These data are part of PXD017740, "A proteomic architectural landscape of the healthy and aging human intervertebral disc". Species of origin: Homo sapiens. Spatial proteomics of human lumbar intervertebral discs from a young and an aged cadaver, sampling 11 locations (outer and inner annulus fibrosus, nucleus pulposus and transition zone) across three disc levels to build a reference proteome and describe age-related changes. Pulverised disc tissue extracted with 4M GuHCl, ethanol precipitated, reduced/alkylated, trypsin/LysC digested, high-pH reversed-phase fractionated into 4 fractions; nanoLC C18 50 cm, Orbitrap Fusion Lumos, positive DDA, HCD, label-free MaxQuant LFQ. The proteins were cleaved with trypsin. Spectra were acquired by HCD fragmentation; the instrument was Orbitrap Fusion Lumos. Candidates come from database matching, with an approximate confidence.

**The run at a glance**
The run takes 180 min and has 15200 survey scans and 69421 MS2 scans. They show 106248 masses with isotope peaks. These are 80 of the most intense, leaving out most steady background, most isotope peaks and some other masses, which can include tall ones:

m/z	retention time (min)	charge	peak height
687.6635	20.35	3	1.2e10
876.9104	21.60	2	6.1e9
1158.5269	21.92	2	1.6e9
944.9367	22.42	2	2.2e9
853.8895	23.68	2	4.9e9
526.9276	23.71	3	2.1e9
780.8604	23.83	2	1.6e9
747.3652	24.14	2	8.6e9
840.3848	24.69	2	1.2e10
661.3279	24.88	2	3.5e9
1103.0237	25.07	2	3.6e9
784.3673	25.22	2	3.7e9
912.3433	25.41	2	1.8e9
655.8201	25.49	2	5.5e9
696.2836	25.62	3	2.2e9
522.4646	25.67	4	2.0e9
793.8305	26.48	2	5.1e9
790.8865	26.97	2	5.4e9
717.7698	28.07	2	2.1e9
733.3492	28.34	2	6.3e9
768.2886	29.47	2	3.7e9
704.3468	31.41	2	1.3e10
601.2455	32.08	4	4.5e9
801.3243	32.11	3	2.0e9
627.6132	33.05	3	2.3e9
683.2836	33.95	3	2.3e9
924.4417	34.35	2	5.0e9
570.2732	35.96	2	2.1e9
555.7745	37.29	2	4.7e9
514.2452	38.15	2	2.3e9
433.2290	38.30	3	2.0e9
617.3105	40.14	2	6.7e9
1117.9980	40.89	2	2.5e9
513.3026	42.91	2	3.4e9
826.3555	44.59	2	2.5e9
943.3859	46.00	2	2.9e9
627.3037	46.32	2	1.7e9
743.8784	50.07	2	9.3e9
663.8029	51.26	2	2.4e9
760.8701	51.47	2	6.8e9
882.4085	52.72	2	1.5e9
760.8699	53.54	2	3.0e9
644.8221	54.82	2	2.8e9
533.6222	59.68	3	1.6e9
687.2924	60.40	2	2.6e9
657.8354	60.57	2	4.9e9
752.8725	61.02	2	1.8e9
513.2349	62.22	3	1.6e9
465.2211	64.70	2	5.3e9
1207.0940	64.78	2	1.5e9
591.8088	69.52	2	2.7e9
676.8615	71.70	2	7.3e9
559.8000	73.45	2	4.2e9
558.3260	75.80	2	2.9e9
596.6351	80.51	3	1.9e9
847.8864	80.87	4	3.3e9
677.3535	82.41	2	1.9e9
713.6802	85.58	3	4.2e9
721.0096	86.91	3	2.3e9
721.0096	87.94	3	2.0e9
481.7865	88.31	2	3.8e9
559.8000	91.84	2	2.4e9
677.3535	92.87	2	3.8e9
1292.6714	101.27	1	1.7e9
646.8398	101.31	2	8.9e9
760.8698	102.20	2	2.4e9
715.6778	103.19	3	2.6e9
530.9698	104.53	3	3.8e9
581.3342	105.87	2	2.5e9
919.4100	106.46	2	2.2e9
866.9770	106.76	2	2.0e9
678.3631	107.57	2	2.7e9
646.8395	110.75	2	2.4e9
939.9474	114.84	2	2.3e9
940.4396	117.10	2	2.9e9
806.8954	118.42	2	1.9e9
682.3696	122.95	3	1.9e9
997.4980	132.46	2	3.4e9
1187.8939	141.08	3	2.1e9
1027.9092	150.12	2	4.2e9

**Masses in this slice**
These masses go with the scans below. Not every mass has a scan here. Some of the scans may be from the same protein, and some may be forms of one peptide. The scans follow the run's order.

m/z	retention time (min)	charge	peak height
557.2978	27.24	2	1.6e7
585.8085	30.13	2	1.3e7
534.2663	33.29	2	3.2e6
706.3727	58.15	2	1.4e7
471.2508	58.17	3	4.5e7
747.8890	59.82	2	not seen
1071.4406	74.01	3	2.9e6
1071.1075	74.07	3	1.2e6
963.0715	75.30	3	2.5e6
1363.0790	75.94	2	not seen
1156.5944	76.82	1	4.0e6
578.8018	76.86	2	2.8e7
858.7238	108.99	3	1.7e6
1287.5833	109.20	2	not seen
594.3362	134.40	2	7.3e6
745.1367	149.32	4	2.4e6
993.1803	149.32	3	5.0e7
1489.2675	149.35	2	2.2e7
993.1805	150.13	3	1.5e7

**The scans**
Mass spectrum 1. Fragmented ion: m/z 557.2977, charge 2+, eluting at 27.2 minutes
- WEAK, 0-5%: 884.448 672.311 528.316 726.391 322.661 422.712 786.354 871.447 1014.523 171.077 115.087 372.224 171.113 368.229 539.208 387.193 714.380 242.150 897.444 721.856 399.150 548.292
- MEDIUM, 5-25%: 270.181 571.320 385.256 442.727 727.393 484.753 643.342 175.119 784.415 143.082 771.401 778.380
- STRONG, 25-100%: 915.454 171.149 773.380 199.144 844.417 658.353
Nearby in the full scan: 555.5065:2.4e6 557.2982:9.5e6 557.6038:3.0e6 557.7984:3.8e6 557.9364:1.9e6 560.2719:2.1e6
Identified fragments: int(AA-CO) at 115.087; int(AA) at 143.082; int(VA) at 171.113; a2 at 171.149; y1 at 175.119; b2 at 199.144; int(VAA) at 242.150; b3 at 270.181; y3-NH3 at 368.229; y3 at 385.256; y7^2 at 387.193; y8^2 at 422.712; precursor-H2O^2 at 548.292; y5 at 571.320; y6 at 658.353; y7 at 773.380; y8 at 844.417; y9-H2O at 897.444; y9 at 915.454; y10 at 1014.523
Best hit: VVAADSGEPLR - very strong, 99%
Protein: Cartilage intermediate layer protein 2 (CILP2, Q8IUL8)

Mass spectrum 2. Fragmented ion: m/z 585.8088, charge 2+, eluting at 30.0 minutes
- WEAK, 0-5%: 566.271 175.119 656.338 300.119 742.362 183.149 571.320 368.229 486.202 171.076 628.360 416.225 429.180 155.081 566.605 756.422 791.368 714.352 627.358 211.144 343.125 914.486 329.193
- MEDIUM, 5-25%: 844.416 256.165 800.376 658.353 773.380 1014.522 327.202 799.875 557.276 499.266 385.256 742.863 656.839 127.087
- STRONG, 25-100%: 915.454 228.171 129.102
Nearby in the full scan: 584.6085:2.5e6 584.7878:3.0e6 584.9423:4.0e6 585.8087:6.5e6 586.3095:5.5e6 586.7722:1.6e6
Relative to scan 1, this peptide measures about 57.02 Da heavier. Shared peaks include that scan's y1, y3, y5, y6, y7, y8, y9 and y10. Shifted by that mass: that scan's b2 to 256.165, b3 to 327.202.
Identified fragments: a1 at 129.102; y1 at 175.119; int(PL-CO) at 183.149; int(PL) at 211.144; a2 at 228.171; b2 at 256.165; b3 at 327.202; y3-NH3 at 368.229; y3 at 385.256; y5 at 571.320; y6 at 658.353; y7 at 773.380; y8 at 844.416; y9 at 915.454; y10 at 1014.522
Best hit: (+57.02)-VVAADSGEPLR - strong, 85%
Protein: Cartilage intermediate layer protein 2 (CILP2, Q8IUL8)

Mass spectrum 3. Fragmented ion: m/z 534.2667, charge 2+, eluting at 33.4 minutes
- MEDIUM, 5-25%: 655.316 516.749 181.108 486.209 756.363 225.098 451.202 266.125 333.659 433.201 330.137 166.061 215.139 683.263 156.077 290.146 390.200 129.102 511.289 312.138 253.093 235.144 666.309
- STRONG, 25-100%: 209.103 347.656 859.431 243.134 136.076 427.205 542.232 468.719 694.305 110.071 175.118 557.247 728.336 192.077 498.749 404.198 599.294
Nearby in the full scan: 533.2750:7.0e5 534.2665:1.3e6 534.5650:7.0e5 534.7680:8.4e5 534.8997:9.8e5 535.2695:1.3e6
Identified fragments: immonium H at 110.071; immonium Y at 136.076; a2 at 181.108; b2 at 209.103; y2-H2O at 243.134; b3 at 266.125; b7^2 at 347.656; b8^2 at 404.198; b9^2 at 468.719; b5 at 486.209; y9^2 at 498.749; y4 at 511.289; b6 at 557.247; a7 at 666.309; b7 at 694.305; y8 at 859.431
Best hit: AHGYGAHLEL - very strong, 99%
Protein: Cartilage intermediate layer protein 2 (CILP2, Q8IUL8)

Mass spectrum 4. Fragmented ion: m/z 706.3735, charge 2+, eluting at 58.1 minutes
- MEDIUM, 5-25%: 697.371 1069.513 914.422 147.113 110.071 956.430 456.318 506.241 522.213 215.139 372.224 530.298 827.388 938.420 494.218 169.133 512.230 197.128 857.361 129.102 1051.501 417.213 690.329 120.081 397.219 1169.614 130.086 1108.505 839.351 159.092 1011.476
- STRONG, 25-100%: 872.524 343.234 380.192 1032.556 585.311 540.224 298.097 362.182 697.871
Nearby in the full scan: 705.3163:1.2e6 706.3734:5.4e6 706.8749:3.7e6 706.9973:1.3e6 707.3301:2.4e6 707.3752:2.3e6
Identified fragments: immonium H at 110.071; y1-H2O at 129.102; y1-NH3 at 130.086; y1 at 147.113; int(PV-CO) at 169.133; int(PV) at 197.128; a2 at 215.139; int(HC(+57.02)) at 298.097; y3 at 343.234; b3-H2O at 362.182; b3 at 380.192; int(PGYV) at 417.213; y4 at 456.318; a4 at 512.230; b4-H2O at 522.213; int(PGYVL) at 530.298; b4 at 540.224; y10^2 at 585.311; precursor-H2O^2 at 697.371; precursor-H2O^2+i at 697.871; b7-H2O at 839.351; b7 at 857.361; y8 at 872.524; b8-H2O at 938.420; b8 at 956.430; y9 at 1032.556; b9-H2O at 1051.501; b9 at 1069.513; y10 at 1169.614
Best hit: EIHC(+57.02)PGYVLPVK - very strong, 99%
Protein: Cartilage intermediate layer protein 2 (CILP2, Q8IUL8)

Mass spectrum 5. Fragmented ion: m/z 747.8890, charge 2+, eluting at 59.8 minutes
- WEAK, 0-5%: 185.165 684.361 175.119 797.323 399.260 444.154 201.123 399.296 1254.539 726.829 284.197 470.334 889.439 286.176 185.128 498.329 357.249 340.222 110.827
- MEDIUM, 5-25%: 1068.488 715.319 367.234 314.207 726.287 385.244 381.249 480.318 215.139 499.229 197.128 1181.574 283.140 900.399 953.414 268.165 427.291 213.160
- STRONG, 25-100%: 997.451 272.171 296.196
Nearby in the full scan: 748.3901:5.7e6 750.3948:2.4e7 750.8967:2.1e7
Identified fragments: y1 at 175.119; int(LA) at 185.128; int(VL-CO) at 185.165; b2-H2O at 197.128; int(TV) at 201.123; int(VL) at 213.160; b2 at 215.139; y2 at 272.171; int(PGQ) at 283.140; int(VLA) at 284.197; b3-H2O at 296.196; b3 at 314.207; int(VLAP) at 381.249; int(TVLA) at 385.244; a4 at 399.296; b4 at 427.291; int(PAC(+57.02)D) at 444.154; a5 at 470.334; b5-H2O at 480.318; b5 at 498.329; y9^2 at 499.229; y6 at 715.319; y8 at 900.399; y9 at 997.451; y10 at 1068.488; y11 at 1181.574
Best hit: LTVLAPGQPAC(+57.02)DPR - very strong, 99%
Protein: Cartilage intermediate layer protein 2 (CILP2, Q8IUL8)

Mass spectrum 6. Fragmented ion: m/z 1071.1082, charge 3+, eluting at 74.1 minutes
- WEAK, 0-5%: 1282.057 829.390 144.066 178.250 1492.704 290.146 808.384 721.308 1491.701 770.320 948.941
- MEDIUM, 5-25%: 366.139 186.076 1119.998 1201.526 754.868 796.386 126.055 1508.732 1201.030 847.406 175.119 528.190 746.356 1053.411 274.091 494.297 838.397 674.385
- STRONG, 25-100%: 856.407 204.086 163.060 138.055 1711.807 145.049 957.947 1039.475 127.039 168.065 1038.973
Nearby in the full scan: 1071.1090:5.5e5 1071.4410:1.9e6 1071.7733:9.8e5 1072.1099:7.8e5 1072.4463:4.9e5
Identified fragments: ox HexNAc fragment at 138.055; ox HexNAc fragment at 144.066; ox HexNAc-2H2O at 168.065; y1 at 175.119; ox HexNAc-H2O at 186.076; ox HexNAc at 204.086; y2 at 290.146; ox HexHexNAc at 366.139; ox Hex2HexNAc at 528.190; y6 at 674.385; b5 at 721.308; Y0^2 at 754.868; Y1^2 at 856.407; Y2^2 at 957.947; Y3^2 at 1038.973; Y3^2+i at 1039.475; Y4^2 at 1119.998; Y5^2 at 1201.030; Y5^2+i at 1201.526; Y0 at 1508.732; Y1 at 1711.807
Best hit: YSWFHN(+1702.58)GTLLDR - strong, 90%
Protein: Cartilage intermediate layer protein 2 (CILP2, Q8IUL8)

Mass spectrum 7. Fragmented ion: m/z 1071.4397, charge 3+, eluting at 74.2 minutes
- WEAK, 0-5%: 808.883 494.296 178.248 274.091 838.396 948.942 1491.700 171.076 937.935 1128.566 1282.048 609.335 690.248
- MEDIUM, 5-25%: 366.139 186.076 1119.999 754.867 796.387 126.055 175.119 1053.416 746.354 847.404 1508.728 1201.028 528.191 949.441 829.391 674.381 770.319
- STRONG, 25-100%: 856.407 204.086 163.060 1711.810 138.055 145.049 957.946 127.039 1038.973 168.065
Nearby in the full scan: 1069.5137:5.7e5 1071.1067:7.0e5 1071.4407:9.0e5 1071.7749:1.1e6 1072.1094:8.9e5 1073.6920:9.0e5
Identified fragments: nothing assigned
Best hit: no reliable match

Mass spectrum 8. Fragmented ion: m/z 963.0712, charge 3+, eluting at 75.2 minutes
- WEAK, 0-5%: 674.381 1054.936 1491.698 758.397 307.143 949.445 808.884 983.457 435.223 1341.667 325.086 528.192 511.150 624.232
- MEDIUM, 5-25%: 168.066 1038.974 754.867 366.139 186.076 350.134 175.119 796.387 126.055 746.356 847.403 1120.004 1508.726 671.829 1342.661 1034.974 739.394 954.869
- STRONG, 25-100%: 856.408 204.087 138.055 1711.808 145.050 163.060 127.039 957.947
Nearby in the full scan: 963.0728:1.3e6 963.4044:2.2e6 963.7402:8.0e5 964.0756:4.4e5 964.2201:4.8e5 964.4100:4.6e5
Identified fragments: nothing assigned
Best hit: no confident match

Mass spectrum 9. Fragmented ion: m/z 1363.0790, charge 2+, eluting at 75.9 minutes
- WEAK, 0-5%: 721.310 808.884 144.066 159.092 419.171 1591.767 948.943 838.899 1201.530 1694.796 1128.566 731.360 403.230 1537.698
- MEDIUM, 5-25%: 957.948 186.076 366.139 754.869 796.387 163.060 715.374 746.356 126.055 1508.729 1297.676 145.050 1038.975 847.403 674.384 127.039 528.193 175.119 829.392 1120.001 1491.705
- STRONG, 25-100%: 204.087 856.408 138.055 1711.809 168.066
Identified fragments: ox HexNAc fragment at 138.055; ox HexNAc fragment at 144.066; immonium W at 159.092; ox HexNAc-2H2O at 168.066; y1 at 175.119; ox HexNAc-H2O at 186.076; ox HexNAc at 204.087; ox HexHexNAc at 366.139; y3 at 403.230; b3-H2O at 419.171; ox Hex2HexNAc at 528.193; y6 at 674.384; b5 at 721.310; Y0^2 at 754.869; Y1^2 at 856.408; Y2^2 at 957.948; Y3^2 at 1038.975; Y4^2 at 1120.001; Y0 at 1508.729; Y1 at 1711.809
Best hit: YSWFHN(+1216.42)GTLLDR - strong, 90%
Protein: Cartilage intermediate layer protein 2 (CILP2, Q8IUL8)

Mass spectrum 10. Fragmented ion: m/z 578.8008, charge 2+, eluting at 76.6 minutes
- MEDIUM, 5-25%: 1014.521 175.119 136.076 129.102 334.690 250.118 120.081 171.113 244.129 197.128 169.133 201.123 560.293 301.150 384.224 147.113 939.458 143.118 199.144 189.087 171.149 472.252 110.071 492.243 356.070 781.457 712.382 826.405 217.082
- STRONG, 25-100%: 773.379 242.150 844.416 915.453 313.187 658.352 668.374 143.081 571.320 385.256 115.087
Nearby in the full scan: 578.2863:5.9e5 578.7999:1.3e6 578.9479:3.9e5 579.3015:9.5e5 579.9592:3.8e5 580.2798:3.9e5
Against scan 2, this peptide measures about 14.02 Da lighter. The peaks in common include scan 2's y1, y3, y5, y6, y7, y8, y9 and y10. Shifted by that mass: scan 2's b2 to 242.150, b3 to 313.187.
Identified fragments: a1 at 115.087; b1 at 143.081; int(VA-CO) at 143.118; int(VA) at 171.113; y1 at 175.119; b2 at 242.150; b3 at 313.187; b4 at 384.224; y3 at 385.256; y5 at 571.320; y6 at 658.352; y7 at 773.379; y8-H2O at 826.405; y8 at 844.416; y9 at 915.453; y10 at 1014.521
Best hit: (+43.01)-VVAADSGEPLR - strong, 90%
Protein: Cartilage intermediate layer protein 2 (CILP2, Q8IUL8)

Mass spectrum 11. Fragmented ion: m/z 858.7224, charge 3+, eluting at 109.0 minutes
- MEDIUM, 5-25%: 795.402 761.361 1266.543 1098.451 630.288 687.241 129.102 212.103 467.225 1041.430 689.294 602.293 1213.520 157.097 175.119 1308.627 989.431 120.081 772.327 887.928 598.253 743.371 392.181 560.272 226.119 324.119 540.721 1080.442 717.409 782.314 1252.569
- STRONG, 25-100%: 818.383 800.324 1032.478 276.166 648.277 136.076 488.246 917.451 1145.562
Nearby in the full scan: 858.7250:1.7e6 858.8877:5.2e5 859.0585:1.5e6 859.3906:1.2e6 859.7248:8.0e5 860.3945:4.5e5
Identified fragments: int(VG-CO) at 129.102; immonium Y at 136.076; int(VG) at 157.097; y1 at 175.119; int(QP) at 226.119; y2 at 276.166; int(YLD) at 392.181; int(PGSGPA) at 467.225; y4 at 488.246; int(PAYLD) at 560.272; y5 at 648.277; int(PEDC(+57.02)GQ) at 687.241; y6 at 761.361; a7 at 772.327; b7-H2O at 782.314; b7 at 800.324; y7 at 818.383; y17^2 at 887.928; y8 at 917.451; y9 at 1032.478; b10 at 1041.430; b11-H2O at 1080.442; b11 at 1098.451; y10 at 1145.562; b13 at 1266.543; y11 at 1308.627
Best hit: LPEDC(+57.02)GQPGSGPAYLDVGLC(+57.02)PDTR - very strong, 99%
Protein: Cartilage intermediate layer protein 2 (CILP2, Q8IUL8)

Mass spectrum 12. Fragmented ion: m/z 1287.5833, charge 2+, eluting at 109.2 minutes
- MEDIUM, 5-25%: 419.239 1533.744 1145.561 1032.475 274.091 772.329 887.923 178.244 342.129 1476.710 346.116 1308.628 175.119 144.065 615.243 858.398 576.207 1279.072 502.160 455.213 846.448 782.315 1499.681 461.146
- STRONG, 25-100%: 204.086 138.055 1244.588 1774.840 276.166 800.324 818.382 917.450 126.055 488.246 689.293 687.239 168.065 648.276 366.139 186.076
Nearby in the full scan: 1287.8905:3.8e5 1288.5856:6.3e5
Same neutral mass as scan 11, in a different charge state and at about the same time. The peaks in common include scan 11's y4, y5, y7, y8, y9, y10, y11 and y17^2.
Identified fragments: y1 at 175.119; y2 at 276.166; int(PED) at 342.129; int(C(+57.02)GQ) at 346.116; b4 at 455.213; int(DC(+57.02)GQ) at 461.146; y4 at 488.246; int(PEDC(+57.02)) at 502.160; b5 at 615.243; y5 at 648.276; int(PEDC(+57.02)GQ) at 687.239; a7 at 772.329; b7-H2O at 782.315; b7 at 800.324; y7 at 818.382; y17^2 at 887.923; y8 at 917.450; y9 at 1032.475; y10 at 1145.561; precursor-NH3^2 at 1279.072; y11 at 1308.628; y13 at 1476.710; y14 at 1533.744; y17 at 1774.840
Best hit: LPEDC(+57.02)GQPGSGPAYLDVGLC(+57.02)PDTR - very strong, 99%
Protein: Cartilage intermediate layer protein 2 (CILP2, Q8IUL8)

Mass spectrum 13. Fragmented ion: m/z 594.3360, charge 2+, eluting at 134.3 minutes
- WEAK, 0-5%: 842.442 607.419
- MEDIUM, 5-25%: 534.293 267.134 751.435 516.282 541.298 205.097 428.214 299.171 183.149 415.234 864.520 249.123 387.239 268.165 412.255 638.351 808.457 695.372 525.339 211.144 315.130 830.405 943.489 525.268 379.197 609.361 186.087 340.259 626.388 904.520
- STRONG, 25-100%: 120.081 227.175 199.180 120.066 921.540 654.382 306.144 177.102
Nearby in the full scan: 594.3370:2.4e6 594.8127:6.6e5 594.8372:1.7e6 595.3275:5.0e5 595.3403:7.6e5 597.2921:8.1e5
Identified fragments: y1 at 120.066; immonium F at 120.081; int(GF-CO) at 177.102; int(PI-CO) at 183.149; int(GQ) at 186.087; a2 at 199.180; int(GF) at 205.097; int(PI) at 211.144; b2 at 227.175; y2-H2O at 249.123; y2 at 267.134; int(PIG) at 268.165; int(LGQ) at 299.171; y3-H2O at 306.144; int(GQE) at 315.130; b3 at 340.259; int(LLGQ) at 412.255; int(PIGF) at 415.234; int(LGQE) at 428.214; y5-H2O at 516.282; b5 at 525.339; y5 at 534.293; a6 at 626.388; b6 at 654.382; b7 at 751.435; y8-H2O at 830.405; b8 at 864.520; b9-NH3 at 904.520; b9 at 921.540; y9-H2O at 943.489
Best hit: ILLGQEPIGFT - very strong, 99%
Protein: Cartilage intermediate layer protein 2 (CILP2, Q8IUL8)

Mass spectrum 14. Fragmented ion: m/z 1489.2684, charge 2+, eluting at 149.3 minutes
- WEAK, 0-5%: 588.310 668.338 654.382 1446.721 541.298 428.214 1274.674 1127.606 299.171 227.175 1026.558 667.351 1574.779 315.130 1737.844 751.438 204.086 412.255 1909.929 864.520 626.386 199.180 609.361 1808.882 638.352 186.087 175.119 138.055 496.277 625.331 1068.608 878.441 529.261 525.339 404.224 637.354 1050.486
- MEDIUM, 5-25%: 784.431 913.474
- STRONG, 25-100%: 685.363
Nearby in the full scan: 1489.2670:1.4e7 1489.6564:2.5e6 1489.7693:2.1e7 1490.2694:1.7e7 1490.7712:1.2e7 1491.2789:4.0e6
Compared with scan 13, the neutral mass is about 1789.86 Da heavier. The peaks in common include that scan's b2, b5, b6, b7 and b8. Shifted by that mass: that scan's y1 to 1909.929 (y17 here).
Identified fragments: y1 at 175.119; int(GQ) at 186.087; a2 at 199.180; b2 at 227.175; int(LGQ) at 299.171; int(GQE) at 315.130; y3 at 404.224; int(LLGQ) at 412.255; int(LGQE) at 428.214; b5 at 525.339; y5 at 588.310; a6 at 626.386; b6-NH3 at 637.354; b6 at 654.382; y6-H2O at 667.351; y6-NH3 at 668.338; y6 at 685.363; b7 at 751.438; y7 at 784.431; b8 at 864.520; y8 at 913.474; y9 at 1026.558; b10 at 1068.608; y10 at 1127.606; y11 at 1274.674; y13 at 1446.721; y14 at 1574.779; y15 at 1737.844; y16 at 1808.882; y17 at 1909.929
Best hit: ILLGQEPIGFTAYQGDFTIEVPPSTQR - very strong, 99%
Protein: Cartilage intermediate layer protein 2 (CILP2, Q8IUL8)

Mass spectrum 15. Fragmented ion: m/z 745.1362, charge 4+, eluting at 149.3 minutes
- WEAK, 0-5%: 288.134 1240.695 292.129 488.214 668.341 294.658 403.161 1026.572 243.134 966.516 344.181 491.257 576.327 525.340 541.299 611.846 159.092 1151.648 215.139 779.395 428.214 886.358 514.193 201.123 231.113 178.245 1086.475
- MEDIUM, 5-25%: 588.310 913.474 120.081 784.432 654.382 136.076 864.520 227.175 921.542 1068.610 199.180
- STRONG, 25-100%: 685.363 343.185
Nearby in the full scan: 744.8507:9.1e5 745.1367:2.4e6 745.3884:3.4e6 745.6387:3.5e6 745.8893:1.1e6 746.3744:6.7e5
The same neutral mass as scan 14, at another charge and at about the same time. Shared peaks include scan 14's b5, b6, b8, b10, y5, y6, y7 and y8.
Identified fragments: immonium F at 120.081; immonium Y at 136.076; a2 at 199.180; int(TI) at 215.139; b2 at 227.175; int(IE) at 243.134; int(YQ) at 292.129; y5^2 at 294.658; y6^2 at 343.185; int(TIE) at 344.181; int(LGQE) at 428.214; y4 at 491.257; b5 at 525.340; y5 at 588.310; b6 at 654.382; y6-NH3 at 668.341; y6 at 685.363; y7 at 784.432; b8 at 864.520; y8 at 913.474; b9 at 921.542; b10 at 1068.610; b11-H2O at 1151.648; b12 at 1240.695
Best hit: ILLGQEPIGFTAYQGDFTIEVPPSTQR - very strong, 99%
Protein: Cartilage intermediate layer protein 2 (CILP2, Q8IUL8)

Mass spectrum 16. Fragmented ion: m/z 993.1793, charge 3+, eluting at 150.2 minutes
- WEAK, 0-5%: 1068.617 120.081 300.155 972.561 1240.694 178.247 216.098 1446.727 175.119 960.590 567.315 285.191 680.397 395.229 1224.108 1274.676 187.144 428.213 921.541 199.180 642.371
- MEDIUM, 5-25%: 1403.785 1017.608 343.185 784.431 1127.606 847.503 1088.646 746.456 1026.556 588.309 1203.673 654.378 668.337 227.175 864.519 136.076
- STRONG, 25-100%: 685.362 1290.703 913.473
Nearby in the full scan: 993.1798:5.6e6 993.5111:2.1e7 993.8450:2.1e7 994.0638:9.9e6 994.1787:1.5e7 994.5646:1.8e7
Same neutral mass as scan 15, in a different charge state. The peaks in common include scan 15's b9, b10, b12, y5, y6, y6^2, y7 and y8.
Identified fragments: immonium F at 120.081; immonium Y at 136.076; y1 at 175.119; a2 at 199.180; b2 at 227.175; y6^2 at 343.185; int(LGQE) at 428.213; y5 at 588.309; b6 at 654.378; y6-NH3 at 668.337; y6 at 685.362; y7 at 784.431; b8 at 864.519; y8 at 913.473; b9 at 921.541; y9 at 1026.556; b10 at 1068.617; y10 at 1127.606; b12 at 1240.694; y11 at 1274.676; y13 at 1446.727
Best hit: ILLGQEPIGFTAYQGDFTIEVPPSTQR - very strong, 99%
Protein: Cartilage intermediate layer protein 2 (CILP2, Q8IUL8)

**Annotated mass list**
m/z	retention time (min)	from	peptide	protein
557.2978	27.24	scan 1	VVAADSGEPLR	CILP2
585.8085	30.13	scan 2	(+57.02)-VVAADSGEPLR	CILP2
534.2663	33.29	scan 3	AHGYGAHLEL	CILP2
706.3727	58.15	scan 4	EIHC(+57.02)PGYVLPVK	CILP2
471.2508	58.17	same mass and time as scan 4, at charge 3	EIHC(+57.02)PGYVLPVK	CILP2
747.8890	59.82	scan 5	LTVLAPGQPAC(+57.02)DPR	CILP2
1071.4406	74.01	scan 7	unknown	-
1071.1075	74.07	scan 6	YSWFHN(+1702.58)GTLLDR	CILP2
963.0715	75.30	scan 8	unknown	-
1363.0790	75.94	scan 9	YSWFHN(+1216.42)GTLLDR	CILP2
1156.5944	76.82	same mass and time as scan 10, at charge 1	(+43.01)-VVAADSGEPLR	CILP2
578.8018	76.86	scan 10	(+43.01)-VVAADSGEPLR	CILP2
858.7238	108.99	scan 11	LPEDC(+57.02)GQPGSGPAYLDVGLC(+57.02)PDTR	CILP2
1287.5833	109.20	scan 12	LPEDC(+57.02)GQPGSGPAYLDVGLC(+57.02)PDTR	CILP2
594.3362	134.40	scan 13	ILLGQEPIGFT	CILP2
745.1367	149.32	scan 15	ILLGQEPIGFTAYQGDFTIEVPPSTQR	CILP2
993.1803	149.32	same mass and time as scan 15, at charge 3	ILLGQEPIGFTAYQGDFTIEVPPSTQR	CILP2
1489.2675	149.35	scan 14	ILLGQEPIGFTAYQGDFTIEVPPSTQR	CILP2
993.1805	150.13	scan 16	ILLGQEPIGFTAYQGDFTIEVPPSTQR	CILP2

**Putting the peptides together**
- Scans 1, 2, 3, 4, 5, 6, 9, 10, 11, 12, 13, 14, 15 and 16: 8 peptides of Cartilage intermediate layer protein 2 (CILP2, Q8IUL8). These scans cover residues 324-335, 337-346, 375-388, 396-419, 447-458, 479-489 and 493-519 of its 1156 residues.